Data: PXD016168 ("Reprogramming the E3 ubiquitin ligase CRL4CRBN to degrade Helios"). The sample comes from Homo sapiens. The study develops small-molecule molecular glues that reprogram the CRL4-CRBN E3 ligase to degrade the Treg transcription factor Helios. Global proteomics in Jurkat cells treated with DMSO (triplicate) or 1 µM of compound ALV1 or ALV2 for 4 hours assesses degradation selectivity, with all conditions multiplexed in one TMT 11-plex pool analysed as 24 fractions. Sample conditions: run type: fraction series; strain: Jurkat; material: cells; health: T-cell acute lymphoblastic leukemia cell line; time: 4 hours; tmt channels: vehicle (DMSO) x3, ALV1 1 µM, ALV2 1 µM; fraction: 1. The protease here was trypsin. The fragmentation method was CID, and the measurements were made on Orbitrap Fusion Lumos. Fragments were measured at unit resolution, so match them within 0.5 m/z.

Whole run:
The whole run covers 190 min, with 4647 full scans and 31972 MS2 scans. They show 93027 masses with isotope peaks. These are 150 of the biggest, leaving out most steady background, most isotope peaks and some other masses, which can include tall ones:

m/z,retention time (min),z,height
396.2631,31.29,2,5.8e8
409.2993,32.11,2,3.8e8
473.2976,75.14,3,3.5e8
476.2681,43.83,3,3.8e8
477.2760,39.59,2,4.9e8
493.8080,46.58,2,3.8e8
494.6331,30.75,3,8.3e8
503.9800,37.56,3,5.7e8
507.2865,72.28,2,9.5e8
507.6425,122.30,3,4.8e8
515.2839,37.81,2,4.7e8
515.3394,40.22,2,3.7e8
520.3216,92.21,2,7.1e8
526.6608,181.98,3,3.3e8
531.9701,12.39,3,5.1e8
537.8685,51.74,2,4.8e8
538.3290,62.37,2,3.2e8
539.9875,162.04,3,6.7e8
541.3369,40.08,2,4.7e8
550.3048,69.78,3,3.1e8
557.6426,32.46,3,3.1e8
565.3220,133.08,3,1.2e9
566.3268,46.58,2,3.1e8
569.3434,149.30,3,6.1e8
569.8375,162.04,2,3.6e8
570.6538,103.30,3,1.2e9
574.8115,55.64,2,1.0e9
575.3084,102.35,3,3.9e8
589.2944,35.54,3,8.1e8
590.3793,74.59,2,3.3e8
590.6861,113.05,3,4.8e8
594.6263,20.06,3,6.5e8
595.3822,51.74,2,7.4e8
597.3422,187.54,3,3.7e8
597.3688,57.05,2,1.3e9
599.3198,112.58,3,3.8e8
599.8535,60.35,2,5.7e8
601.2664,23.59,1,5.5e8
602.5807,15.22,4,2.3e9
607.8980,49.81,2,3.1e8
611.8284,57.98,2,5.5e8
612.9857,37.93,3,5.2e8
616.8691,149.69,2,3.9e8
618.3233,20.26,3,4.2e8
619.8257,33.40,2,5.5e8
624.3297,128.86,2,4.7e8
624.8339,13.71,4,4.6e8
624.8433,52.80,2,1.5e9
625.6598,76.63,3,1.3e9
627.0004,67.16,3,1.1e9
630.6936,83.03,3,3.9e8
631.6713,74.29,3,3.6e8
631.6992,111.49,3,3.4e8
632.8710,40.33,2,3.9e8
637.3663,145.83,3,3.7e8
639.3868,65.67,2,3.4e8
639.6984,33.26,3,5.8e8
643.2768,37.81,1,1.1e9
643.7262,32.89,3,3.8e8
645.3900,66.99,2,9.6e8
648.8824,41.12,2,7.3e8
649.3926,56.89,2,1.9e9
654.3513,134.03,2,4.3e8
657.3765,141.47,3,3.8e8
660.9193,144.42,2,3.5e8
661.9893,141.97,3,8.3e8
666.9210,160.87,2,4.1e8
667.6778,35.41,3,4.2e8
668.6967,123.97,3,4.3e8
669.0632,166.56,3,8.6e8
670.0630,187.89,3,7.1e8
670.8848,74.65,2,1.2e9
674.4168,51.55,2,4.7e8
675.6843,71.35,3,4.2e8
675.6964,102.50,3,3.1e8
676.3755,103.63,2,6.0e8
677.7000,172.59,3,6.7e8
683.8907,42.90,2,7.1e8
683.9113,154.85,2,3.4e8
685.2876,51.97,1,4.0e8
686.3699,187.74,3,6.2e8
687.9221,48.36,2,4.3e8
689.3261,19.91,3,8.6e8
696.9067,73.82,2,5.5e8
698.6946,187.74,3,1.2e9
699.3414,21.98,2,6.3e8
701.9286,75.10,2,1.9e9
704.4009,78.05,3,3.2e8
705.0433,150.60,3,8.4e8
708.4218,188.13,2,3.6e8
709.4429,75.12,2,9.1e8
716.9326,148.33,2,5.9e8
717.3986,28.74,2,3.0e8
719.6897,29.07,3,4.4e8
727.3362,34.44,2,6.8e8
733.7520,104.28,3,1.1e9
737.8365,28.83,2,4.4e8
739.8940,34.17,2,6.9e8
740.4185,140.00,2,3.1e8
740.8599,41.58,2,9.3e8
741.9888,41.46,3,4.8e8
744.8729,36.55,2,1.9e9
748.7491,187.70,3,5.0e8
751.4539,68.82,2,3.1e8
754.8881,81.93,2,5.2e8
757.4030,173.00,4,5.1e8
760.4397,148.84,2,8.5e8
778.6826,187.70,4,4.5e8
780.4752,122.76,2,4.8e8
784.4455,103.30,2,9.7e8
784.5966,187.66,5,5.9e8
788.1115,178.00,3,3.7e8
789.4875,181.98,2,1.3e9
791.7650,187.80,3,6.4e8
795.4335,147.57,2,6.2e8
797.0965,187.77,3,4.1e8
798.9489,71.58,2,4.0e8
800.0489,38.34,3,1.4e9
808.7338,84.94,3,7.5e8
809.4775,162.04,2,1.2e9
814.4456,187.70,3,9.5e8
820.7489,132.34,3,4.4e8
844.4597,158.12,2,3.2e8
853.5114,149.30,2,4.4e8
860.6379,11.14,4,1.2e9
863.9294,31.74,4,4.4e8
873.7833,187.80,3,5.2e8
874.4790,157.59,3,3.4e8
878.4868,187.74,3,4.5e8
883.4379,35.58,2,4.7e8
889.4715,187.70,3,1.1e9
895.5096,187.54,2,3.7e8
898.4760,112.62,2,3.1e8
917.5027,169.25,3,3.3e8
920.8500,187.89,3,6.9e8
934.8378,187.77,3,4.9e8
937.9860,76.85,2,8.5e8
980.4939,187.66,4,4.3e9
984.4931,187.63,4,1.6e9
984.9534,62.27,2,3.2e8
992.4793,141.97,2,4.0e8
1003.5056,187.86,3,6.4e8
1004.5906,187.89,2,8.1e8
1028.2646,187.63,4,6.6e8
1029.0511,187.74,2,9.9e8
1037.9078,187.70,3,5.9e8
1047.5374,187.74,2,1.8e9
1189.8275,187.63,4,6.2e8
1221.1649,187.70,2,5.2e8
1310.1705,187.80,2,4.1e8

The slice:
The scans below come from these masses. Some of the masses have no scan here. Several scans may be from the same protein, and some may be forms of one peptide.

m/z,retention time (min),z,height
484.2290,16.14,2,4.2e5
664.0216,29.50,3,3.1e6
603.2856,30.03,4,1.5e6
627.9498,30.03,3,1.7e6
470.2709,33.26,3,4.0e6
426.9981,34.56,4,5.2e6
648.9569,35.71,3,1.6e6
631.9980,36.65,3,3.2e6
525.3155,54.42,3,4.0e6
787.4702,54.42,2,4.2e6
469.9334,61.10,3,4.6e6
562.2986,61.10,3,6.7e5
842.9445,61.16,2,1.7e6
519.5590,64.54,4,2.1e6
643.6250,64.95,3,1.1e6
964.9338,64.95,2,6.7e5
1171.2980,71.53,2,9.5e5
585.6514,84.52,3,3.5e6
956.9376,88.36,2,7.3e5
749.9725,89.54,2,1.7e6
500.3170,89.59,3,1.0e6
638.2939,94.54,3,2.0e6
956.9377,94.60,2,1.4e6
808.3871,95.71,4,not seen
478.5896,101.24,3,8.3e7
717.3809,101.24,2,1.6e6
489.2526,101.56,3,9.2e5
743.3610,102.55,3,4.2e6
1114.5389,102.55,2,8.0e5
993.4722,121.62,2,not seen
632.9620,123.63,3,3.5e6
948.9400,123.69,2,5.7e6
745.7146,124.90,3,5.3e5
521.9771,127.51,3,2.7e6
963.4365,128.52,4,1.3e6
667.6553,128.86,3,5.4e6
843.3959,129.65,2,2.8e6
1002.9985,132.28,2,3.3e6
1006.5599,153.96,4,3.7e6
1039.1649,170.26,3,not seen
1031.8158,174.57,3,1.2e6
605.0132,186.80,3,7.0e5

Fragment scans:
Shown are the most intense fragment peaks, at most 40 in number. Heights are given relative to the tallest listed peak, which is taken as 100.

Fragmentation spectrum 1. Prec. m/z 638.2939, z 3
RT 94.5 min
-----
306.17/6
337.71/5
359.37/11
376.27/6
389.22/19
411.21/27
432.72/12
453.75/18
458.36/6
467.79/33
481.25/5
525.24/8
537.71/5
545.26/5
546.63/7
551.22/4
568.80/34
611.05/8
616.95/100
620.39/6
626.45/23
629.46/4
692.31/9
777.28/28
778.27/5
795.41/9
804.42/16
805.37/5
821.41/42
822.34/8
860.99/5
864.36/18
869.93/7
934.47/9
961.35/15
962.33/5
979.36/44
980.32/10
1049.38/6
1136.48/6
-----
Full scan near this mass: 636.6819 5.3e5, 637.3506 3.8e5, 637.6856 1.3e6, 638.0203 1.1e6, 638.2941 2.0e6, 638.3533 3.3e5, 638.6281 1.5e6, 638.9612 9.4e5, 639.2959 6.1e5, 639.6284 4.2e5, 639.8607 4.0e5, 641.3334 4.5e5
Peptide call: [TMT6plex]-DISM[Oxidation]EIDSPENMMR
Reliability: 99%
Other possibilities: nothing close
Protein: Coiled-coil domain-containing protein 6 (CCDC6, Q16204)
Fragment assignments: y2 = 306.17, y6^2+ = 389.22, b5^2+ = 411.21, y7^2+ = 432.72, b2 = 458.36, b6^2+ = 467.79, y8-H2O^2+ = 481.25, b7^2+ = 525.24, y9-H2O^2+ = 537.71, b3 = 545.26, y9^2+ = 546.63, y4 = 551.22, b8^2+ = 568.80, y10^2+ = 611.05, b9^2+ = 616.95, b4 = 692.31, y6 = 777.28, y6 13C = 778.27, b12-H2O^2+ = 795.41, b12^2+ = 804.42, b5 = 821.41, b5 13C = 822.34, b13-H2O^2+ = 860.99, y7 = 864.36, b13^2+ = 869.93, b6 = 934.47, y8-H2O = 961.35, y8 = 979.36, y8 13C = 980.32, b7 = 1049.38, b8 = 1136.48

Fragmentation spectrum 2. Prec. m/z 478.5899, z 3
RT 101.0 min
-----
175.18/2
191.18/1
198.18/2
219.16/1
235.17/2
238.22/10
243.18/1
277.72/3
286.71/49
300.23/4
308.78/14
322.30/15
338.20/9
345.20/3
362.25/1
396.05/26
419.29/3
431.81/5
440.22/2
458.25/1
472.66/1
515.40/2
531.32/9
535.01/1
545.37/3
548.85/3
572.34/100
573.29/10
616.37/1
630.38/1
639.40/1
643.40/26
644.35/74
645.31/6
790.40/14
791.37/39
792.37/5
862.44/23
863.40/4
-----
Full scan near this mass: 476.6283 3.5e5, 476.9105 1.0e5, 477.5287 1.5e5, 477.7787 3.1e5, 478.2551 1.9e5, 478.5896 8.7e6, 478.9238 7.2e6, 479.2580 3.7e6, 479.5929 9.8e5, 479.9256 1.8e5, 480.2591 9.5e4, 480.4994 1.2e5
Peptide call: [TMT6plex]-DWLFAPHYR
Reliability: 99%
Other possibilities: nothing close
Protein: 26S proteasome non-ATPase regulatory subunit 6 (PSMD6, Q15008)
Fragment assignments: y1 = 175.18, y3^2+ = 238.22, y4-H2O^2+ = 277.72, y4^2+ = 286.71, y5^2+ = 322.30, y2 = 338.20, b1 = 345.20, y6^2+ or b4^2+ = 396.05, b5^2+ = 431.81, b2 = 531.32, y8^2+ = 545.37, b7^2+ = 548.85, y4 = 572.34, y4 13C = 573.29, y5 = 643.40, b3 = 644.35, b3 13C = 645.31, y6 = 790.40, b4 = 791.37, b4 13C = 792.37, b5 = 862.44, b5 13C = 863.40

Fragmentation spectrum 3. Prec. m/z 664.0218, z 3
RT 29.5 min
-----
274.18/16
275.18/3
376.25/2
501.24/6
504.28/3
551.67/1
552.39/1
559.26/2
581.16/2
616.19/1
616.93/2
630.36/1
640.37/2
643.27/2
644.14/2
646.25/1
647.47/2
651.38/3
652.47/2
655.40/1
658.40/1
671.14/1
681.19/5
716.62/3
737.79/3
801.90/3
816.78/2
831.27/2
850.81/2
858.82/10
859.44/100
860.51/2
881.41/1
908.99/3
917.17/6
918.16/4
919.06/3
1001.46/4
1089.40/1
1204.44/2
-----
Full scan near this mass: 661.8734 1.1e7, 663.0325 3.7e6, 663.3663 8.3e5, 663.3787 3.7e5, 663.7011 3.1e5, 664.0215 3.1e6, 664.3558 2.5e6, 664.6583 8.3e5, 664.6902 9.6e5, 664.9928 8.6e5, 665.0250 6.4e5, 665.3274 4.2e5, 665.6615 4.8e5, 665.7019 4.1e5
Peptide call: [TMT6plex]-EAEGK[TMT6plex]EEELQDVR
Reliability: 99%
Other possibilities: nothing close
Protein: a variant or close relative of GRIP1-associated protein 1 (GRIPAP1, Q4V328)
Fragment assignments: y2 = 274.18, b8^2+ = 681.19, y10^2+ = 716.62, b9^2+ = 737.79, b10^2+ = 801.90, b11^2+ = 859.44

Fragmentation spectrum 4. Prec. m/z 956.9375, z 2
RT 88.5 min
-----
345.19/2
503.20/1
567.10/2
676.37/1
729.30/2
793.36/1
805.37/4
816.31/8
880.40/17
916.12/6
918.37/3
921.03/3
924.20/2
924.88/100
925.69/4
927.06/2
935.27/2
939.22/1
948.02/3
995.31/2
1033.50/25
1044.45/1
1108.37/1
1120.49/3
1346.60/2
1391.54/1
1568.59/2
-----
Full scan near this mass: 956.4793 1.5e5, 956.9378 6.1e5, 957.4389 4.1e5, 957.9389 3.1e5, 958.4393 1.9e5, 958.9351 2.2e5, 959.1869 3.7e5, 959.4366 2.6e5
Peptide call: [TMT6plex]-DISMEIDSPENM[Oxidation]MR
Reliability: 50%
Other possibilities: [TMT6plex]-DISMEIDSPENMM[Oxidation]R 50%
Protein: Coiled-coil domain-containing protein 6 (CCDC6, Q16204)
Fragment assignments for the leading candidate: b1 = 345.19, b4 = 676.37, y6 = 793.36, b5 = 805.37, y7 = 880.40, b6 = 918.37, parent-H2O^2+ = 948.02, b7 = 1033.50, b8 = 1120.49, b10 = 1346.60

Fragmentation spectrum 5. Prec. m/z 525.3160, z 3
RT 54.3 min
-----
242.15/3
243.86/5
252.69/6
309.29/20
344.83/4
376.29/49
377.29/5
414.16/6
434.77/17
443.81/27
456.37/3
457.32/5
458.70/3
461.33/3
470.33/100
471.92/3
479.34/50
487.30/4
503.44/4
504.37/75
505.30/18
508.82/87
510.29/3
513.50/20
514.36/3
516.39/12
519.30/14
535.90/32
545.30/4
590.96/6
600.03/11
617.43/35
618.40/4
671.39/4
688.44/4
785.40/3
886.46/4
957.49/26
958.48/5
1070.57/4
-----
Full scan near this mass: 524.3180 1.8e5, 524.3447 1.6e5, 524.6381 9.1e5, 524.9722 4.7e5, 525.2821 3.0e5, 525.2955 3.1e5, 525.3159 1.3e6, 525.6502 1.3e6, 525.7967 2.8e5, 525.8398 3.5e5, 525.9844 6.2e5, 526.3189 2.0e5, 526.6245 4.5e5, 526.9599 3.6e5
Peptide call: [TMT6plex]-LQAENTALQK[TMT6plex]
Reliability: 98%
Other possibilities: nothing close
Protein: GRIP1-associated protein 1 (GRIPAP1, Q4V328)
Fragment assignments: y2^2+ = 252.69, y3^2+ = 309.29, y4^2+ = 344.83, y1 = 376.29, y1 13C = 377.29, b6-H2O^2+ = 434.77, b7-H2O^2+ = 470.33, b7^2+ = 479.34, y2-NH3 = 487.30, y2 = 504.37, y2 13C = 505.30, parent-H2O^3+ = 519.30, b8^2+ = 535.90, b9-H2O^2+ = 590.96, b9^2+ = 600.03, y3 = 617.43, y3 13C = 618.40, b4 = 671.39, y4 = 688.44, b5 = 785.40, b6 = 886.46, b7 = 957.49, b7 13C = 958.48, b8 = 1070.57

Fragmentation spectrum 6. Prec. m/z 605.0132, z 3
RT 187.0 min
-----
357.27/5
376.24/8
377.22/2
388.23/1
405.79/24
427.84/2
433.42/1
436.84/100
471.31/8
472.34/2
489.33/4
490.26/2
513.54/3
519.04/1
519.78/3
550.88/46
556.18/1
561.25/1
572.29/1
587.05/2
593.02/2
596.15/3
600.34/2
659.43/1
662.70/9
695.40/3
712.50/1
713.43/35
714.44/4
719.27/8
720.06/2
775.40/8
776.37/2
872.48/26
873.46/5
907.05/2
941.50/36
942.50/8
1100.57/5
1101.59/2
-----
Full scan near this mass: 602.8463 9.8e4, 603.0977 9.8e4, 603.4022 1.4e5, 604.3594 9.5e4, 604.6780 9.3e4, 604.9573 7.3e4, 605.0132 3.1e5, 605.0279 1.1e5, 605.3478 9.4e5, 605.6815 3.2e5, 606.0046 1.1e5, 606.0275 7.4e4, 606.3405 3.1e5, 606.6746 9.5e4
Peptide call: [TMT6plex]-IEQLPMPPAATFIR
Reliability: 90%
Other possibilities: nothing close
Protein: Mediator of RNA polymerase II transcription subunit 13-like (MED13L, Q71F56)
Fragment assignments: b5^2+ = 405.79, y8^2+ = 436.84, b7^2+ = 519.78, y10^2+ = 550.88, b3 = 600.34, y12-H2O^2+ or y12-NH3^2+ = 662.70, b4-H2O = 695.40, b4 = 713.43, b4 13C = 714.44, y7 = 775.40, y7 13C = 776.37, y8 = 872.48, y8 13C = 873.46, b6 = 941.50, b6 13C = 942.50, y10 = 1100.57, y10 13C = 1101.59

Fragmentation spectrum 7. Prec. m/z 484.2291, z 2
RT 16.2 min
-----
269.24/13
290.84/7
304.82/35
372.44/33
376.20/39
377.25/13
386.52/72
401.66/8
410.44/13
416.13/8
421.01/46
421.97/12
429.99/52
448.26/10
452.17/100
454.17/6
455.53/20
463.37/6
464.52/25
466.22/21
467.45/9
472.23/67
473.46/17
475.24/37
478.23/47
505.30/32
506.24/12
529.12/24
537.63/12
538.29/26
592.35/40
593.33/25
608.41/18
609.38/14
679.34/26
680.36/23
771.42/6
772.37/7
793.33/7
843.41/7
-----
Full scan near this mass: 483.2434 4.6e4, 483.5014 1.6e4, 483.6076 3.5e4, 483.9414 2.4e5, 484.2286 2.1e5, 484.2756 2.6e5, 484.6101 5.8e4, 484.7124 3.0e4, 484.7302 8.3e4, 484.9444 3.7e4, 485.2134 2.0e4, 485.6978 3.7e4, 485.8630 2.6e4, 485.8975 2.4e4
Peptide call: unidentified

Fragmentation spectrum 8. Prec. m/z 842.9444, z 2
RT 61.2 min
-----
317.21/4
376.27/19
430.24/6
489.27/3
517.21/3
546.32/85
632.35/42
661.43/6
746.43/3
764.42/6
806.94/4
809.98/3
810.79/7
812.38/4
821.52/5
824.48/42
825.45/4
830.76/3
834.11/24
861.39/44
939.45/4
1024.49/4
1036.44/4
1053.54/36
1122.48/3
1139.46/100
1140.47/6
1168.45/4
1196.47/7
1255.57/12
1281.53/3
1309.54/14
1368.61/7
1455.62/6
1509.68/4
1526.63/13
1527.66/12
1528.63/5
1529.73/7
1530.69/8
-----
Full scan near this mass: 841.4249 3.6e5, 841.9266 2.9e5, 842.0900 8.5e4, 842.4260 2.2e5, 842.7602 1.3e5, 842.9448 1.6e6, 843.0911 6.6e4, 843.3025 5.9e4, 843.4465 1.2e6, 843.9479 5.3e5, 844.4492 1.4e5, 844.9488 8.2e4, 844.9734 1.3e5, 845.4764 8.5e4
Peptide call: [TMT6plex]-SLSDNDYDGIK[TMT6plex]
Reliability: 99%
Other possibilities: nothing close
Protein: BRCA2 and CDKN1A-interacting protein (BCCIP, Q9P287)
Fragment assignments: b1 = 317.21, y1 = 376.27, b2 = 430.24, b3 = 517.21, y3 = 546.32, b4 = 632.35, y4 = 661.43, b5 = 746.43, y5 = 824.48, y5 13C = 825.45, parent-H2O^2+ = 834.11, b6 = 861.39, y6 = 939.45, b7 = 1024.49, y7-NH3 = 1036.44, y7 = 1053.54, b8-NH3 = 1122.48, b8 = 1139.46, b8 13C = 1140.47, b9 = 1196.47, y9 = 1255.57, a10 = 1281.53, b10 = 1309.54, y10 = 1368.61

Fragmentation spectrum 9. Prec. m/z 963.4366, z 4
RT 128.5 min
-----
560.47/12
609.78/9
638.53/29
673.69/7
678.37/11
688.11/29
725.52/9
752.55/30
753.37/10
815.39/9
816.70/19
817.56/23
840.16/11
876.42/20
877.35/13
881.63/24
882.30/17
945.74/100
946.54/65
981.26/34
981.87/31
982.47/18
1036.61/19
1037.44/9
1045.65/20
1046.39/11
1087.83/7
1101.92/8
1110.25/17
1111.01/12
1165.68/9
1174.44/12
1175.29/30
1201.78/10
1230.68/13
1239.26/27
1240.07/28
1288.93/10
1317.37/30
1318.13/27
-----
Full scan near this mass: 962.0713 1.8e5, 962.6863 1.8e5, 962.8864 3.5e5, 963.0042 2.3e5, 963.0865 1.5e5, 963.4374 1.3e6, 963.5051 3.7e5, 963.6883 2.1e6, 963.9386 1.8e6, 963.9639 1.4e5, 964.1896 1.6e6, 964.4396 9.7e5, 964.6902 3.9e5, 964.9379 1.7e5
Peptide call: [TMT6plex]-DWFHGSC[Carbamidomethyl]VGVEEEEAPDIDIYHC[Carbamidomethyl]PNC[Carbamidomethyl]EK[TMT6plex]
Reliability: 99%
Other possibilities: nothing close
Protein: Lysine-specific demethylase PHF2 (PHF2, O75151)
Fragment assignments: b7^2+ = 560.47, b8^2+ = 609.78, b9^2+ = 638.53, b3 = 678.37, b10^2+ = 688.11, y9^2+ = 725.52, b11^2+ = 752.55, b4 = 815.39, y5 = 876.42, y5 13C = 877.35, b13^2+ = 881.63, b14^2+ or y13^2+ = 945.74, b15^2+ = 981.87, y6 = 1036.61, y6 13C = 1037.44, y15^2+ = 1045.65, b17^2+ = 1087.83, y16^2+ = 1110.25, y17-H2O^2+ = 1165.68, y17^2+ = 1174.44, b19^2+ = 1201.78, y18^2+ = 1239.26, y19^2+ = 1288.93, y20^2+ = 1317.37

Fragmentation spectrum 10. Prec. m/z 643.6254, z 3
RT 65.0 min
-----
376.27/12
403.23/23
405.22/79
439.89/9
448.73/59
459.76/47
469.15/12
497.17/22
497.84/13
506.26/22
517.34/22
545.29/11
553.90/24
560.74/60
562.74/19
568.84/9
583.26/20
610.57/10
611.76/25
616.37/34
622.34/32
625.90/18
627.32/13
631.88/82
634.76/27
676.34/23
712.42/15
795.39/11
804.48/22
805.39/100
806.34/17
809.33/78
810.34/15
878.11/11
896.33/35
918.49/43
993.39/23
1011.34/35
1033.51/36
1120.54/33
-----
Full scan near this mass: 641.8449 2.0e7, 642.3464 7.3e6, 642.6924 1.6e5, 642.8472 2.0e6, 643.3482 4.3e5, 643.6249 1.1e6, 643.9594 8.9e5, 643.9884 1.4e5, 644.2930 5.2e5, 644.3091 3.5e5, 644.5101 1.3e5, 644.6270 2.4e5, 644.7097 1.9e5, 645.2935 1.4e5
Compared with scan 1, the neutral mass is about 15.99 Da heavier. Recurring here: scan 1's b3 and b12^2+. Moved by the same mass, divided by the ion's charge: that scan's b13^2+ to 878.11.
Peptide call: [TMT6plex]-DISMEIDSPENM[Oxidation]M[Oxidation]R
Reliability: 99%
Other possibilities: nothing close
Protein: Coiled-coil domain-containing protein 6 (CCDC6, Q16204)
Fragment assignments: b5^2+ = 403.23, y6^2+ = 405.22, y7-H2O^2+ = 439.89, y7^2+ = 448.73, y3 = 469.15, y8-H2O^2+ = 497.17, y8^2+ = 506.26, a3 or b7^2+ = 517.34, b3 = 545.29, y9-H2O^2+ = 553.90, b8^2+ = 560.74, y9^2+ = 562.74, y4 = 583.26, y10^2+ = 627.32, b4 = 676.34, y5 = 712.42, b12-H2O^2+ = 795.39, b12^2+ = 804.48, b5 = 805.39, b5 13C = 806.34, y6 = 809.33, y6 13C = 810.34, b13^2+ = 878.11, y7 = 896.33, b6 = 918.49, y8-H2O = 993.39, y8 = 1011.34, b7 = 1033.51, b8 = 1120.54

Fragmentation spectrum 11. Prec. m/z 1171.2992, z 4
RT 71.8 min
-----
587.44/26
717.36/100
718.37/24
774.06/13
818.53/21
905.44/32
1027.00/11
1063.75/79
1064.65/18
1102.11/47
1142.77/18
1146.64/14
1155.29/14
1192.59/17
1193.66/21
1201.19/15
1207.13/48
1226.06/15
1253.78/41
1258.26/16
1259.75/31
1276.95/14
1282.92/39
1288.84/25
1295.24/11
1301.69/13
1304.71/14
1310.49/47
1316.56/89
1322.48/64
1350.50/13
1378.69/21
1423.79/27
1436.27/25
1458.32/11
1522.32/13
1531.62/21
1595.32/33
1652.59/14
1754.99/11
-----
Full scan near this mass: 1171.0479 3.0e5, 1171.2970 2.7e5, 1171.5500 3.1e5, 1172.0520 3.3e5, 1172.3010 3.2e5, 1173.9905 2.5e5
Peptide call: no confident match

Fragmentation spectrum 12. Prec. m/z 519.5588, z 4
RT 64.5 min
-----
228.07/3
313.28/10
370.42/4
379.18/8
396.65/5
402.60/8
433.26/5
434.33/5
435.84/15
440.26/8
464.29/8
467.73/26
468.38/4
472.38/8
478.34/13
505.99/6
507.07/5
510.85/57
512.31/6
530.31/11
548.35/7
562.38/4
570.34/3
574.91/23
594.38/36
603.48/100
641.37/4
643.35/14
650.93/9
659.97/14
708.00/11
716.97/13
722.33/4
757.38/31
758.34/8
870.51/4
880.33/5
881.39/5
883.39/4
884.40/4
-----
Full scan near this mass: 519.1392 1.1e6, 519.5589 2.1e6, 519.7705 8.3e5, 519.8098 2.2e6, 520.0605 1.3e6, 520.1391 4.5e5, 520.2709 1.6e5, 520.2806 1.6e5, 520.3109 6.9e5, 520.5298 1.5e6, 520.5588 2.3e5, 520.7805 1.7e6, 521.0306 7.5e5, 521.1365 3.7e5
Peptide call: [TMT6plex]-QATINIGTIGHVAHGK[TMT6plex]
Reliability: 99%
Other possibilities: nothing close
Protein: Eukaryotic translation initiation factor 2 subunit 3B (EIF2S3B, Q2VIR3) (or a close relative)
Fragment assignments: y10^3+ = 402.60, y2 = 433.26, b6^2+ = 435.84, b7^2+ = 464.29, y7^2+ = 467.73, y12^3+ = 478.34, b3-H2O = 512.31, b3 = 530.31, b9-H2O^2+ = 562.38, y3 = 570.34, y9^2+ = 574.91, y10-H2O^2+ = 594.38, y10^2+ = 603.48, y4 = 641.37, b4 = 643.35, y11-H2O^2+ = 650.93, y12-H2O^2+ = 708.00, y12^2+ = 716.97, y5-H2O = 722.33, b5 = 757.38, b5 13C = 758.34, b6 = 870.51

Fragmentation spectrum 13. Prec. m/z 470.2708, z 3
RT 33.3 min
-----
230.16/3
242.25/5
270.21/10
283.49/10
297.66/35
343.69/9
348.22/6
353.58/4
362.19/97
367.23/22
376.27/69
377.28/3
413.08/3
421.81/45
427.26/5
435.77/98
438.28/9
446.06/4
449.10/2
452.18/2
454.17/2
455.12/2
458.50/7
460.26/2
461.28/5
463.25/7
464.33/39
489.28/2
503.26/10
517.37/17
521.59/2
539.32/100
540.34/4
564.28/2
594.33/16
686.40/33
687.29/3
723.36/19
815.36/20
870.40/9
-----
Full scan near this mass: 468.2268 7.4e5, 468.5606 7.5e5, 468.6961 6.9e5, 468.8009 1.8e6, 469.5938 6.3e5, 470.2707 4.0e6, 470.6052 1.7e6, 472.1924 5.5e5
Peptide call: [TMT6plex]-HVQEFYK[TMT6plex]
Reliability: 99%
Other possibilities: nothing close
Protein: Zinc finger MYM-type protein 1 (ZMYM1, Q5SVZ6)
Fragment assignments: y2^2+ = 270.21, b3^2+ = 297.66, y3^2+ = 343.69, b4^2+ = 362.19, b1 = 367.23, y1 = 376.27, y1 13C = 377.28, b5^2+ = 435.77, a2 = 438.28, y5-H2O^2+ = 463.25, parent-H2O^3+ = 464.33, b6^2+ = 517.37, y2 = 539.32, y2 13C = 540.34, b3 = 594.33, y3 = 686.40, y3 13C = 687.29, b4 = 723.36, y4 = 815.36, b5 = 870.40

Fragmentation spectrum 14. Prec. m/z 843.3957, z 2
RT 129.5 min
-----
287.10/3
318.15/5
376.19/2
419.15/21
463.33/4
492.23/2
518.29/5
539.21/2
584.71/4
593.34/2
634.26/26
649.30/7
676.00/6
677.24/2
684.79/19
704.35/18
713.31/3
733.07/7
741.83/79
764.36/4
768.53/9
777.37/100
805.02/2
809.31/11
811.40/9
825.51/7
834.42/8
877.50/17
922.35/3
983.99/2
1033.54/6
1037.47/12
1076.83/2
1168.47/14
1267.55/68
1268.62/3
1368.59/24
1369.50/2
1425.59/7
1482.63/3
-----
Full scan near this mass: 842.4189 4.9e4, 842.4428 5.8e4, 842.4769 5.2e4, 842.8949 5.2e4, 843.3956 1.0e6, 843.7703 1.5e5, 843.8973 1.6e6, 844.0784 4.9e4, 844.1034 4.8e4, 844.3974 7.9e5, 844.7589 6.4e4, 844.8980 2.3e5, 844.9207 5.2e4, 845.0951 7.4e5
Peptide call: [TMT6plex]-FDTGNLC[Carbamidomethyl]MVTGGAN
Reliability: 99%
Other possibilities: nothing close
Protein: Small ribosomal subunit protein eS4, X isoform (RPS4X, P62701)
Fragment assignments: y4 = 318.15, y5 = 419.15, b2 = 492.23, y6 = 518.29, b3 = 593.34, y7 = 649.30, b5 = 764.36, y8 = 809.31, parent-H2O^2+ = 834.42, b6 = 877.50, y9 = 922.35, b7 = 1037.47, b8 = 1168.47, b9 = 1267.55, b9 13C = 1268.62, b10 = 1368.59, b10 13C = 1369.50, b11 = 1425.59, b12 = 1482.63

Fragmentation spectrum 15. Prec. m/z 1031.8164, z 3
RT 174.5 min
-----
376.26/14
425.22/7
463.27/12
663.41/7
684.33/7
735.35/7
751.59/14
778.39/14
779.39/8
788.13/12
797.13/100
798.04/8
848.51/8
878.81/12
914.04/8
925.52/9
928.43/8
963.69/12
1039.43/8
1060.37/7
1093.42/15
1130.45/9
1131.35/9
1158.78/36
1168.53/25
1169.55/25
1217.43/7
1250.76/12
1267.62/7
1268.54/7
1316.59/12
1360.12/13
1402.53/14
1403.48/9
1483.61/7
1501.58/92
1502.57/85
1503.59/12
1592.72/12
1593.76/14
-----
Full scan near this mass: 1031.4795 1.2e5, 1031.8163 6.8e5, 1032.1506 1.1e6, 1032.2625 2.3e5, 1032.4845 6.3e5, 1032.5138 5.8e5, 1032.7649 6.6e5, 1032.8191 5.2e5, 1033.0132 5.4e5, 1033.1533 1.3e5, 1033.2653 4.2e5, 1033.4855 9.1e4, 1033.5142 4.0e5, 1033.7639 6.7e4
Peptide call: [TMT6plex]-PEDIDEEDDDVPDLVENFDEASK[TMT6plex]
Reliability: 99%
Other possibilities: nothing close
Protein: Transcription factor BTF3 homolog 4 (BTF3L4, Q96K17)
Fragment assignments: y1 = 376.26, y2 = 463.27, y4 = 663.41, b4 = 684.33, b11^2+ = 751.59, y5 = 778.39, y5 13C = 779.39, y12^2+ = 797.13, b13-H2O^2+ = 848.51, b14^2+ = 914.04, y6 = 925.52, b6 = 928.43, b15^2+ = 963.69, b18^2+ = 1158.78, y8 = 1168.53, y9 = 1267.62, y9 13C = 1268.54, b10 = 1402.53, b10 13C = 1403.48, b11-H2O = 1483.61, b11 = 1501.58, b11 13C = 1502.57, y12 = 1592.72, y12 13C = 1593.76

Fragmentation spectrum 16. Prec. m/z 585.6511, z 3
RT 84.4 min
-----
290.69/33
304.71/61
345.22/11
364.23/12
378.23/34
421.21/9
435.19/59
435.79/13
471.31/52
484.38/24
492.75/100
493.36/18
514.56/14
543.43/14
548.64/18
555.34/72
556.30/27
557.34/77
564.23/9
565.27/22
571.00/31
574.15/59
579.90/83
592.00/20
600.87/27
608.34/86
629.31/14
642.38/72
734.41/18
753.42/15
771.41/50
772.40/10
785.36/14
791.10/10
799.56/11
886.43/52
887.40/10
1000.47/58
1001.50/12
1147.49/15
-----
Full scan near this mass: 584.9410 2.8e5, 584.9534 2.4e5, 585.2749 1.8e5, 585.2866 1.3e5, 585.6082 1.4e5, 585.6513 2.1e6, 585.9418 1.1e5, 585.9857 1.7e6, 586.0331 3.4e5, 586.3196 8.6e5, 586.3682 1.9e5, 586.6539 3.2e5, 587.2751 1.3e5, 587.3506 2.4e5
Peptide call: [TMT6plex]-IAGHFNDESPLGLR
Reliability: 99%
Other possibilities: nothing close
Protein: Rho guanine nucleotide exchange factor 2 (ARHGEF2, Q92974)
Fragment assignments: b4^2+ = 304.71, y3 = 345.22, b5^2+ = 378.23, b6^2+ = 435.19, b3 = 471.31, b7^2+ = 492.75, y5 = 555.34, y5 13C = 556.30, b8^2+ = 557.34, y10-H2O^2+ = 565.27, y10^2+ = 574.15, parent-H2O^3+ = 579.90, b9-H2O^2+ = 592.00, b9^2+ = 600.87, b4 = 608.34, y6 = 642.38, b12^2+ = 734.41, y7-H2O = 753.42, y7 = 771.41, y7 13C = 772.40, b13^2+ = 791.10, y8 = 886.43, y8 13C = 887.40, y9 = 1000.47, y9 13C = 1001.50, y10 = 1147.49

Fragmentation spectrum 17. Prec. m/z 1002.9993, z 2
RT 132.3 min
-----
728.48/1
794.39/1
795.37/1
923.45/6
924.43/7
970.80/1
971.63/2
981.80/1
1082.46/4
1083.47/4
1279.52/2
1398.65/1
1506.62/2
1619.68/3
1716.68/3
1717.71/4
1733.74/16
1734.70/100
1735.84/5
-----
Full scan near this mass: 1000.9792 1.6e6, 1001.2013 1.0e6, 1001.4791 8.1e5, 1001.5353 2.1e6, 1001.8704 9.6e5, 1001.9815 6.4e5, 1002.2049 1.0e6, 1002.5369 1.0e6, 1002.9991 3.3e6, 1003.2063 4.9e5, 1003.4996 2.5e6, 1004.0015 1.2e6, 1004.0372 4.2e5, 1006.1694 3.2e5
Peptide call: [TMT6plex]-YNTWEPEENILDPR
Reliability: 60%
Other possibilities: nothing close
Protein: E3 SUMO-protein ligase CBX4 (CBX4, O00257), if the peptide is right
Fragment assignments: b4 = 794.39, b5 = 923.45, y9 = 1082.46, b12-NH3 = 1716.68, b12 = 1733.74

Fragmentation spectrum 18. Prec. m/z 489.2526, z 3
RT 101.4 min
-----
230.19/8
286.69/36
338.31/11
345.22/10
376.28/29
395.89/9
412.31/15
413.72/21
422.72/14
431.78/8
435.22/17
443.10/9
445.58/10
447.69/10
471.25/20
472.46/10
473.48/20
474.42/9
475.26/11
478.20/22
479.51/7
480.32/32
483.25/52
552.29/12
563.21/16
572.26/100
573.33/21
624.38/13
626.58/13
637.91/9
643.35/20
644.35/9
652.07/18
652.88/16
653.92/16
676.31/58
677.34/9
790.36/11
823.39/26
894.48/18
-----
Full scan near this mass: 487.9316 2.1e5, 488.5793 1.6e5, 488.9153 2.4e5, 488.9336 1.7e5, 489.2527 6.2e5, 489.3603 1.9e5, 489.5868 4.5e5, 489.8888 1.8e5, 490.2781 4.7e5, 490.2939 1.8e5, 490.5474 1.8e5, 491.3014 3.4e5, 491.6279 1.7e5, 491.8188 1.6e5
Compared with scan 2, this peptide measures about 31.99 Da heavier. Recurring here: that scan's b1, y4, y4^2+, y5 and y6. Moved by the same mass, divided by the ion's charge: that scan's b2 to 563.21, b3 to 676.31, b4 to 823.39, b5 to 894.48, b5^2+ to 447.69.
Peptide call: [TMT6plex]-DW[Dioxidation]LFAPHYR
Reliability: 90%
Other possibilities: nothing close
Protein: 26S proteasome non-ATPase regulatory subunit 6 (PSMD6, Q15008)
Fragment assignments: y4^2+ = 286.69, b1 = 345.22, y6^2+ = 395.89, b4^2+ = 412.31, b5^2+ = 447.69, y3 = 475.26, parent-H2O^3+ = 483.25, b2 = 563.21, y4 = 572.26, y4 13C = 573.33, y5 = 643.35, y5 13C = 644.35, b3 = 676.31, b3 13C = 677.34, y6 = 790.36, b4 = 823.39, b5 = 894.48

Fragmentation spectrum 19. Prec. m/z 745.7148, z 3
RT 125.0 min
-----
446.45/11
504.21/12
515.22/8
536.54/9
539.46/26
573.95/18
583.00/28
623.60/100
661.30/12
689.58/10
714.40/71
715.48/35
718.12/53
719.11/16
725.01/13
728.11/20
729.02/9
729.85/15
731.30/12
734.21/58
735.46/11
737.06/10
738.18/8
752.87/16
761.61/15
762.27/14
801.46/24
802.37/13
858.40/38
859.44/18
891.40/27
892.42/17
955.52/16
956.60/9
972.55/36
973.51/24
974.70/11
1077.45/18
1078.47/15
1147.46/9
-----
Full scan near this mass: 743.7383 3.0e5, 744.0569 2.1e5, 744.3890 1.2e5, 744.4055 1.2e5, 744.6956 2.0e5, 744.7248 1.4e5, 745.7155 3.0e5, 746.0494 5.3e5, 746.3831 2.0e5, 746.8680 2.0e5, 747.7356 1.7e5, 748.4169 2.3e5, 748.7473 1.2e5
Peptide call: [TMT6plex]-QM[Oxidation]GVTEWSVNGSPIDTLR
Reliability: 99%
Other possibilities: nothing close
Protein: Protein Wiz (WIZ, O95785)
Fragment assignments: y4 = 504.21, y10^2+ = 536.54, b9-H2O^2+ = 623.60, b4 = 661.30, b10^2+ = 689.58, y6 = 714.40, y6 13C = 715.48, b11^2+ = 718.12, b12^2+ = 761.61, b5 = 762.27, y7 = 801.46, y7 13C = 802.37, y8 = 858.40, y8 13C = 859.44, b6 = 891.40, b6 13C = 892.42, y9 = 972.55, y9 13C = 973.51, b7 = 1077.45, b7 13C = 1078.47, b8-NH3 = 1147.46

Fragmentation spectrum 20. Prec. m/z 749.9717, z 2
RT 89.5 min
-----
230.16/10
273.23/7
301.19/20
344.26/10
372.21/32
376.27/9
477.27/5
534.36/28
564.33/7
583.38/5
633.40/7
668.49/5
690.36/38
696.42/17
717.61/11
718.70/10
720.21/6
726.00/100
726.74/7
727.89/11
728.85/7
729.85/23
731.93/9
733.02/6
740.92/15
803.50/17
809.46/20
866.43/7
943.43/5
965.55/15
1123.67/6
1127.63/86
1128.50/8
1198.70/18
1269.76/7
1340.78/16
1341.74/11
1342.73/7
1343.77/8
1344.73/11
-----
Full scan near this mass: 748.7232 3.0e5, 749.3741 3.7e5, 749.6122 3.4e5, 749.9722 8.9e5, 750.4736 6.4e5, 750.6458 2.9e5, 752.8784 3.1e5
Peptide call: [TMT6plex]-AAPGGLIGVGTK[TMT6plex]
Reliability: 99%
Other possibilities: nothing close
Protein: Eukaryotic translation initiation factor 2 subunit 3B (EIF2S3B, Q2VIR3) (or a close relative)
Fragment assignments: a1 = 273.23, b1 = 301.19, a2 = 344.26, b2 = 372.21, y1 = 376.27, y2 = 477.27, y3 = 534.36, y10^2+ = 564.33, b5 = 583.38, y4 = 633.40, a6 = 668.49, y5 = 690.36, b6 = 696.42, parent-H2O^2+ = 740.92, y6 = 803.50, b7 = 809.46, b8 = 866.43, b9 = 965.55, b11 = 1123.67, y10 = 1127.63, y10 13C = 1128.50, y11 = 1198.70

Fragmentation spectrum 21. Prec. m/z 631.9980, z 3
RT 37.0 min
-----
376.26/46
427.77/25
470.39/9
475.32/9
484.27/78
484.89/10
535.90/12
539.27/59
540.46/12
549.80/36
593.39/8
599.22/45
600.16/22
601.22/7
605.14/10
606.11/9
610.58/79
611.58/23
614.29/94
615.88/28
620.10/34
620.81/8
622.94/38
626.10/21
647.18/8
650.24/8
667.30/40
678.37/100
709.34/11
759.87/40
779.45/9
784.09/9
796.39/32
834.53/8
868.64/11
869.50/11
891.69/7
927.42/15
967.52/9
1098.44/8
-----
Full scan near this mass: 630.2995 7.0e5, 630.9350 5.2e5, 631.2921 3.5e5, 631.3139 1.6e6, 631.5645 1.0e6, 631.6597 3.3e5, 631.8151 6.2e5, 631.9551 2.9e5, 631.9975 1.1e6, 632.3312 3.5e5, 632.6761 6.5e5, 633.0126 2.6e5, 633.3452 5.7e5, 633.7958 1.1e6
Peptide call: [TMT6plex]-QEHTELMEQYK[TMT6plex]
Reliability: 99%
Other possibilities: nothing close
Protein: Calcium-binding and coiled-coil domain-containing protein 1 (CALCOCO1, Q9P1Z2)
Fragment assignments: y1 = 376.26, b5^2+ = 427.77, b6-H2O^2+ = 475.32, b6^2+ = 484.27, y2 = 539.27, y2 13C = 540.46, b7^2+ = 549.80, b8^2+ = 614.29, parent-H2O^3+ = 626.10, y3-NH3 = 650.24, y3 = 667.30, b9^2+ = 678.37, b10^2+ = 759.87, y4-NH3 = 779.45, y4 = 796.39, y5 = 927.42, b6 = 967.52, b7 = 1098.44

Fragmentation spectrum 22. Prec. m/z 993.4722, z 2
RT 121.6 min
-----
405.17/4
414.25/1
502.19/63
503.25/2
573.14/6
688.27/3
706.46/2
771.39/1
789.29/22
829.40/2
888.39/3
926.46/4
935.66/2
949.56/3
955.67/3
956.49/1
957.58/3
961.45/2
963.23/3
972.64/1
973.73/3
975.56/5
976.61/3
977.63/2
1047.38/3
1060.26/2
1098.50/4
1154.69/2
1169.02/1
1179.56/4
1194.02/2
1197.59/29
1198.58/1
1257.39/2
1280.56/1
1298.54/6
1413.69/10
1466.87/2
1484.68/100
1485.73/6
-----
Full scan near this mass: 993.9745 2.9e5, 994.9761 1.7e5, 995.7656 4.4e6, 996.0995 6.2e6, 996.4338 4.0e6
Peptide call: [TMT6plex]-ALYEGYATVTDAPPEC[Carbamidomethyl]
Reliability: 99%
Other possibilities: nothing close
Protein: Dipeptidyl peptidase 3 (DPP3, Q9NY33)
Fragment assignments: y3 = 405.17, b2 = 414.25, y4 = 502.19, y4 13C = 503.25, y5 = 573.14, y6 = 688.27, y7 = 789.29, y8 = 888.39, b6 = 926.46, b8 = 1098.50, b9-H2O = 1179.56, b9 = 1197.59, b9 13C = 1198.58, b10 = 1298.54, b11 = 1413.69, b12 = 1484.68, b12 13C = 1485.73

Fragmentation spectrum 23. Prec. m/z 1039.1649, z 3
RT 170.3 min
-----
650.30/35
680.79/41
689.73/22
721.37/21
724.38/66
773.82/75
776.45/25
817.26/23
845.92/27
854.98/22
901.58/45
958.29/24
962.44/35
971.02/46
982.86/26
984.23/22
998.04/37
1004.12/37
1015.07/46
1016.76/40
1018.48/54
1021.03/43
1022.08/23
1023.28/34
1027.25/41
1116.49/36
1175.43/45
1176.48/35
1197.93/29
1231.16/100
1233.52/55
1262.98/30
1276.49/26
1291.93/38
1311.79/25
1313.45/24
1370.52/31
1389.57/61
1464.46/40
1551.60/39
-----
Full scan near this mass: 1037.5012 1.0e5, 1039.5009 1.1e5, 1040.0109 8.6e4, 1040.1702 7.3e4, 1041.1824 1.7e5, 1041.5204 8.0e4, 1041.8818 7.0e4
Peptide call: [TMT6plex]-YTN[Deamidated]GHLFTTISVSGMTMC[Carbamidomethyl]YAC[Carbamidomethyl]NK[TMT6plex]
Reliability: 85%
Other possibilities: nothing close
Protein: Rho guanine nucleotide exchange factor 2 (ARHGEF2, Q92974)
Fragment assignments: y3 = 650.30, b10^2+ = 689.73, y4 = 721.37, y11^2+ = 776.45, b14-H2O^2+ = 845.92, b14^2+ = 854.98, b16^2+ = 971.02, y16^2+ = 1027.25, b18^2+ = 1116.49, y7 = 1175.43, y7 13C = 1176.48, b19^2+ = 1197.93, b20^2+ = 1233.52, y8 = 1276.49, y21^2+ = 1311.79, b21^2+ = 1313.45, b22^2+ = 1370.52, y10 = 1464.46, y11 = 1551.60

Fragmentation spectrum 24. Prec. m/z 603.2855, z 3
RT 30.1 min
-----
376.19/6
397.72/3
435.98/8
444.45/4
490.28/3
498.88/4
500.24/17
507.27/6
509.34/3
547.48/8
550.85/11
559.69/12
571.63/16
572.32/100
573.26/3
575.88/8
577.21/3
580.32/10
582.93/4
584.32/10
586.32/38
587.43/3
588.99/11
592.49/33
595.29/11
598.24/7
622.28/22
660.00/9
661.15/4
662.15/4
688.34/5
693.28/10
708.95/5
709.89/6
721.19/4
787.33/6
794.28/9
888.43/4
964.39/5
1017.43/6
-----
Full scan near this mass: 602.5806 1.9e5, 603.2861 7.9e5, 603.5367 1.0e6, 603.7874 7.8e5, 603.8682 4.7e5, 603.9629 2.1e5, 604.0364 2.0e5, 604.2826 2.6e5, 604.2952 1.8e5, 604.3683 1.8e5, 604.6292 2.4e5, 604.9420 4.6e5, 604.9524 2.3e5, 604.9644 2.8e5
Peptide call: unassigned

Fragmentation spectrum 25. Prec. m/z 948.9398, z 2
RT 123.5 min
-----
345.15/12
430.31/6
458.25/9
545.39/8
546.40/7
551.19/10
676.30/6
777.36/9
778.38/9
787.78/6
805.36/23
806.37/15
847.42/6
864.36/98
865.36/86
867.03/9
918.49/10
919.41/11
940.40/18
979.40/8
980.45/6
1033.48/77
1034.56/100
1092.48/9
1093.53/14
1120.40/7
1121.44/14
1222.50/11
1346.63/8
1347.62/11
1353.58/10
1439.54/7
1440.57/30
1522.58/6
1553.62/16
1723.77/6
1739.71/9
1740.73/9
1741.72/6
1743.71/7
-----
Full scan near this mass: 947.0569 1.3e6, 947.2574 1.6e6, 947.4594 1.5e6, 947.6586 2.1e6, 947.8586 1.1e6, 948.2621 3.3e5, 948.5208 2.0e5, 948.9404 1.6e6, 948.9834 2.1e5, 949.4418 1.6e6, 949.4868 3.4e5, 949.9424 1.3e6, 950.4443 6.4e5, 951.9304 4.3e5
Compared with scan 1, this peptide measures about 15.99 Da lighter. The peaks in common include scan 1's b2, b3, y4, y6, y7 and y8. Shifted by that mass: scan 1's b4 to 676.30, b5 to 805.36, b6 to 918.49, b7 to 1033.48, b8 to 1120.40.
Peptide call: [TMT6plex]-DISMEIDSPENMMR
Reliability: 99%
Other possibilities: nothing close
Protein: Coiled-coil domain-containing protein 6 (CCDC6, Q16204)
Fragment assignments: b1 = 345.15, a2 = 430.31, b2 = 458.25, b3 = 545.39, y4 = 551.19, b4 = 676.30, y6 = 777.36, b5 = 805.36, b5 13C = 806.37, y7-NH3 = 847.42, y7 = 864.36, b6 = 918.49, y8 = 979.40, y8 13C = 980.45, b7 = 1033.48, y9 = 1092.48, b8 = 1120.40, b10 = 1346.63, y12 = 1439.54

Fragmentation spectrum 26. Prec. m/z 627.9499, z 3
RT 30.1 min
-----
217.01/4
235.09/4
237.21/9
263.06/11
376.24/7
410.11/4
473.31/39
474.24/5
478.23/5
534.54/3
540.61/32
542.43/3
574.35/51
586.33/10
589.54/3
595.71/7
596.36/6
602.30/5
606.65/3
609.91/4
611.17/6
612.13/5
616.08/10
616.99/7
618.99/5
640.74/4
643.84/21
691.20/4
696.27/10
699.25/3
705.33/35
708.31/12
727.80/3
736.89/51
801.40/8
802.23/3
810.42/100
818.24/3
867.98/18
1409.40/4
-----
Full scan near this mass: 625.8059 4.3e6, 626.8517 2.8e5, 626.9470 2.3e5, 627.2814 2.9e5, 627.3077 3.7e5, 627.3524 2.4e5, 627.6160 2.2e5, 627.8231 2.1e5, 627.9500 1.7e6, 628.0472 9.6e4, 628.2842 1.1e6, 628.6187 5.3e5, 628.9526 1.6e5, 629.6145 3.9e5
Peptide call: FDFGEDSEHSEEPK[TMT6plex]
Reliability: 99%
Other possibilities: nothing close
Protein: SR-related and CTD-associated factor 8 (SCAF8, Q9UPN6)
Fragment assignments: a2 = 235.09, y2^2+ = 237.21, b2 = 263.06, y1 = 376.24, b3 = 410.11, y2 = 473.31, y2 13C = 474.24, y6^2+ = 478.23, y12^3+ = 540.61, y8^2+ = 586.33, b5 = 596.36, y3 = 602.30, b11^2+ = 640.74, y9^2+ = 643.84, b12-H2O^2+ = 696.27, y10-H2O^2+ = 699.25, b12^2+ = 705.33, y10^2+ = 708.31, y11-H2O^2+ = 727.80, y11^2+ = 736.89, y5-NH3 or y12-H2O^2+ = 801.40, y12^2+ = 810.42, y13^2+ = 867.98, b12 = 1409.40

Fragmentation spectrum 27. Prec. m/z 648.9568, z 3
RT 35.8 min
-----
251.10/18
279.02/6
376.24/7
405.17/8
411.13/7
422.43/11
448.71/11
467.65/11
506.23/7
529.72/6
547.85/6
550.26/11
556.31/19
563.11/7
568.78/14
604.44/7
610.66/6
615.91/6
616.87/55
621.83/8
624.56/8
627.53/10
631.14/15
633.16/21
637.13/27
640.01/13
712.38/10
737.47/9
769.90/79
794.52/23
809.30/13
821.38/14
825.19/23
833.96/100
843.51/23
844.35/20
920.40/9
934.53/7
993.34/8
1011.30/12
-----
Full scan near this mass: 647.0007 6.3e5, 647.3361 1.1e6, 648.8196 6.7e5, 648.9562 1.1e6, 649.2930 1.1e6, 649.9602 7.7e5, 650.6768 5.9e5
Peptide call: [TMT6plex]-DISM[Oxidation]EIDSPENM[Dioxidation]MR
Reliability: 25%
Other possibilities: [TMT6plex]-DISM[Oxidation]EIDSPENMM[Dioxidation]R 15%
Protein: Coiled-coil domain-containing protein 6 (CCDC6, Q16204), if the peptide is right
Fragment assignments for the leading candidate: y6^2+ = 405.17, y7^2+ = 448.71, y8^2+ = 506.23, y9^2+ = 563.11, b8^2+ = 568.78, b9^2+ = 616.87, y10^2+ = 627.53, y5 = 712.38, y6 = 809.30, b5 = 821.38, b6 = 934.53, y8-H2O = 993.34, y8 = 1011.30

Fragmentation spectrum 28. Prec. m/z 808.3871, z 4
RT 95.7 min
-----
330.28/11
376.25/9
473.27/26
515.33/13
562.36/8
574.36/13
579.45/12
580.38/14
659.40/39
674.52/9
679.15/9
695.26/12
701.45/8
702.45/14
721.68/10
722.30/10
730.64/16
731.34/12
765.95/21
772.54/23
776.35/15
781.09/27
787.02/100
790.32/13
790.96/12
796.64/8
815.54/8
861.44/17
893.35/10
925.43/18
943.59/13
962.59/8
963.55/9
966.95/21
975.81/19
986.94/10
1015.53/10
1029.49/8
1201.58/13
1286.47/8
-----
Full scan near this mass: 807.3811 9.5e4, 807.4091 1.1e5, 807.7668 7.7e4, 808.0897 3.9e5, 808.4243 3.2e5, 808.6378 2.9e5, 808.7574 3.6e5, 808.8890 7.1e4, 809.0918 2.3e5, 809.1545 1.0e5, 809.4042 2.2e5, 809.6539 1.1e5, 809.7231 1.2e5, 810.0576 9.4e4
Peptide call: [TMT6plex]-SGAQQLEEEGPMEEEEAQPMAAPEGK[TMT6plex]
Reliability: 90%
Other possibilities: nothing close
Protein: EP300-interacting inhibitor of differentiation 1 (EID1, Q9Y6B2)
Fragment assignments: y4^2+ = 330.28, y1 = 376.25, y8^2+ = 515.33, y3 = 562.36, y9^2+ = 579.45, y4 = 659.40, b5 = 701.45, y5 = 730.64, b6-H2O = 796.64, b7 = 943.59, y16^2+ = 986.94, y17^2+ = 1015.53, y8 = 1029.49, b9 = 1201.58, b22^2+ = 1286.47

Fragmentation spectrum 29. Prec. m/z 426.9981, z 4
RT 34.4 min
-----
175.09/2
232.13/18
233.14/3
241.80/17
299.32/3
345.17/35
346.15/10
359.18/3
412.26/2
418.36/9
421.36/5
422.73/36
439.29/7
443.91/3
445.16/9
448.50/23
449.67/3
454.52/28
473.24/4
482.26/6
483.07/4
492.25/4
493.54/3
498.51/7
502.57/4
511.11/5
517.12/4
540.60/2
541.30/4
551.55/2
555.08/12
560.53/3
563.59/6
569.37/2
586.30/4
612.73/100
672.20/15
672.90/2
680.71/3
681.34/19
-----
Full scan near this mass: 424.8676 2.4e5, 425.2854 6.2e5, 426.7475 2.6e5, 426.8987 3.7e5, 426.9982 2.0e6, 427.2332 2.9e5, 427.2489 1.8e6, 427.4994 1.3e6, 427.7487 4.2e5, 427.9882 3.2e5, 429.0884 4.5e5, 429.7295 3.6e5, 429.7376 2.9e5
Peptide call: [TMT6plex]-ENLVRPGIDHLGR
Reliability: 99%
Other possibilities: nothing close
Protein: SR-related and CTD-associated factor 8 (SCAF8, Q9UPN6)
Fragment assignments: y1 = 175.09, y2 = 232.13, y4^2+ = 241.80, y3 = 345.17, b1 = 359.18, parent-H2O^4+ = 422.73, a2 = 445.16, b10^3+ = 454.52, b2 = 473.24, y4 = 482.26, b8^2+ = 555.08, b3 = 586.30, b9^2+ = 612.73, b10-H2O^2+ or b10-NH3^2+ = 672.20, b10^2+ = 681.34

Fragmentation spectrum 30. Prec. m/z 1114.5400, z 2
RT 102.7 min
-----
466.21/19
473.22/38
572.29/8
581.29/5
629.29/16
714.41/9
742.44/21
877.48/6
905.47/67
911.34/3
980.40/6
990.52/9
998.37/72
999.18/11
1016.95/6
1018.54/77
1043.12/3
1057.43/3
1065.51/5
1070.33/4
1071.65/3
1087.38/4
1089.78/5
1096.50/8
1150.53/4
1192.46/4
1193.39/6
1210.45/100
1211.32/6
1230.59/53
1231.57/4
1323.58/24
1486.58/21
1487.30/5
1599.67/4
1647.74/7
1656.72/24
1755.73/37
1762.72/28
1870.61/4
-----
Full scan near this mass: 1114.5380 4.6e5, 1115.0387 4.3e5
Peptide call: [TMT6plex]-GADVGLYIPDSSNEDQYR
Reliability: 99%
Other possibilities: nothing close
Protein: Mediator of RNA polymerase II transcription subunit 13-like (MED13L, Q71F56)
Fragment assignments: y3 = 466.21, b3 = 473.22, b4 = 572.29, y4 = 581.29, b5 = 629.29, a6 = 714.41, b6 = 742.44, a7 = 877.48, b7 = 905.47, y7 = 911.34, y8-H2O = 980.40, a8 = 990.52, y8 = 998.37, y8 13C = 999.18, b8 = 1018.54, y9-NH3 = 1096.50, y10-H2O = 1192.46, y10-NH3 = 1193.39, y10 = 1210.45, y10 13C = 1211.32, b10 = 1230.59, b10 13C = 1231.57, y11 = 1323.58, y12 = 1486.58, y13 = 1599.67, b14 = 1647.74, y14 = 1656.72, y15 = 1755.73, b15 = 1762.72

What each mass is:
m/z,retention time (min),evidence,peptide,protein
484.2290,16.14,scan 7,unlabelled,-
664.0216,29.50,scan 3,[TMT6plex]-EAEGK[TMT6plex]EEELQDVR,a variant or close relative of GRIPAP1
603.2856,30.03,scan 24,unlabelled,-
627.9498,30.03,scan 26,FDFGEDSEHSEEPK[TMT6plex],SCAF8
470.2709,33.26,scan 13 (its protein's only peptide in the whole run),[TMT6plex]-HVQEFYK[TMT6plex],ZMYM1 (rests on one peptide)
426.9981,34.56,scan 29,[TMT6plex]-ENLVRPGIDHLGR,SCAF8
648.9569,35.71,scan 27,[TMT6plex]-DISM[Oxidation]EIDSPENM[Dioxidation]MR (only a guess),"CCDC6, if the peptide is right"
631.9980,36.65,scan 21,[TMT6plex]-QEHTELMEQYK[TMT6plex],CALCOCO1
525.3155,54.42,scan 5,[TMT6plex]-LQAENTALQK[TMT6plex],GRIPAP1
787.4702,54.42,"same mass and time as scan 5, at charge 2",[TMT6plex]-LQAENTALQK[TMT6plex],GRIPAP1
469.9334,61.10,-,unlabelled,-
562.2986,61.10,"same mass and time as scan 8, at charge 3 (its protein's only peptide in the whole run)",[TMT6plex]-SLSDNDYDGIK[TMT6plex],BCCIP (rests on one peptide)
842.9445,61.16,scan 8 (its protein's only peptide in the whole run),[TMT6plex]-SLSDNDYDGIK[TMT6plex],BCCIP (rests on one peptide)
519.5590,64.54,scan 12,[TMT6plex]-QATINIGTIGHVAHGK[TMT6plex],EIF2S3B (or a close relative)
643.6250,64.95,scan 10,[TMT6plex]-DISMEIDSPENM[Oxidation]M[Oxidation]R,CCDC6
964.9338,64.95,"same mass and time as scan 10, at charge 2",[TMT6plex]-DISMEIDSPENM[Oxidation]M[Oxidation]R,CCDC6
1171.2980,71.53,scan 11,unlabelled,-
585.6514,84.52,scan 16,[TMT6plex]-IAGHFNDESPLGLR,ARHGEF2
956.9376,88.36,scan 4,[TMT6plex]-DISMEIDSPENM[Oxidation]MR (site uncertain),CCDC6
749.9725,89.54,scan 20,[TMT6plex]-AAPGGLIGVGTK[TMT6plex],EIF2S3B (or a close relative)
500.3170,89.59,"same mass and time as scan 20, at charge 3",[TMT6plex]-AAPGGLIGVGTK[TMT6plex],EIF2S3B (or a close relative)
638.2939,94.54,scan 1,[TMT6plex]-DISM[Oxidation]EIDSPENMMR,CCDC6
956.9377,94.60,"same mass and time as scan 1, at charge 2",[TMT6plex]-DISM[Oxidation]EIDSPENMMR,CCDC6
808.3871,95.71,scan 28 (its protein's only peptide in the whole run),[TMT6plex]-SGAQQLEEEGPMEEEEAQPMAAPEGK[TMT6plex],EID1 (rests on one peptide)
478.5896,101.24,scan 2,[TMT6plex]-DWLFAPHYR,PSMD6
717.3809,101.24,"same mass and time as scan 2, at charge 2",[TMT6plex]-DWLFAPHYR,PSMD6
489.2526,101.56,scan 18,[TMT6plex]-DW[Dioxidation]LFAPHYR,PSMD6
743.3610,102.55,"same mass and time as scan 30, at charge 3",[TMT6plex]-GADVGLYIPDSSNEDQYR,MED13L
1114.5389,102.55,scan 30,[TMT6plex]-GADVGLYIPDSSNEDQYR,MED13L
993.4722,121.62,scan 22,[TMT6plex]-ALYEGYATVTDAPPEC[Carbamidomethyl],DPP3
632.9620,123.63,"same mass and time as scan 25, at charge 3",[TMT6plex]-DISMEIDSPENMMR,CCDC6
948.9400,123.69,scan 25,[TMT6plex]-DISMEIDSPENMMR,CCDC6
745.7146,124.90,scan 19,[TMT6plex]-QM[Oxidation]GVTEWSVNGSPIDTLR,WIZ
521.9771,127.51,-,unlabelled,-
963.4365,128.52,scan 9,[TMT6plex]-DWFHGSC[Carbamidomethyl]VGVEEEEAPDIDIYHC[Carbamidomethyl]PNC[Carbamidomethyl]EK[TMT6plex],PHF2
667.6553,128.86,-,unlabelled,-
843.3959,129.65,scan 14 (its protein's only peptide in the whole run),[TMT6plex]-FDTGNLC[Carbamidomethyl]MVTGGAN,RPS4X (rests on one peptide)
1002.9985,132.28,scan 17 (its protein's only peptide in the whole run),[TMT6plex]-YNTWEPEENILDPR (uncertain),"CBX4, if the peptide is right (rests on one peptide)"
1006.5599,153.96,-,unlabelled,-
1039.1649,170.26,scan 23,[TMT6plex]-YTN[Deamidated]GHLFTTISVSGMTMC[Carbamidomethyl]YAC[Carbamidomethyl]NK[TMT6plex],ARHGEF2
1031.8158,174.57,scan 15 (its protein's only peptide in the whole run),[TMT6plex]-PEDIDEEDDDVPDLVENFDEASK[TMT6plex],BTF3L4 (rests on one peptide)
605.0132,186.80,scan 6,[TMT6plex]-IEQLPMPPAATFIR,MED13L

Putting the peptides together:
- Scans 3 and 5: 2 peptides of GRIP1-associated protein 1 (GRIPAP1, Q4V328) or of its close relatives.
- Scans 6 and 30: 2 peptides of Mediator of RNA polymerase II transcription subunit 13-like (MED13L, Q71F56). These scans cover residues 982-995 and 1142-1159 of its 2210 residues.
- Scans 12 and 20: 2 peptides of Eukaryotic translation initiation factor 2 subunit 3B (EIF2S3B, Q2VIR3). These scans cover residues 39-54 and 331-342 of its 472 residues. Each could also come from a close relative.
- Scans 16 and 23: 2 peptides of Rho guanine nucleotide exchange factor 2 (ARHGEF2, Q92974). These scans cover residues 36-58 and 155-168 of its 986 residues.
- Scans 26 and 29: 2 peptides of SR-related and CTD-associated factor 8 (SCAF8, Q9UPN6). These scans cover residues 267-280 and 1069-1081 of its 1271 residues.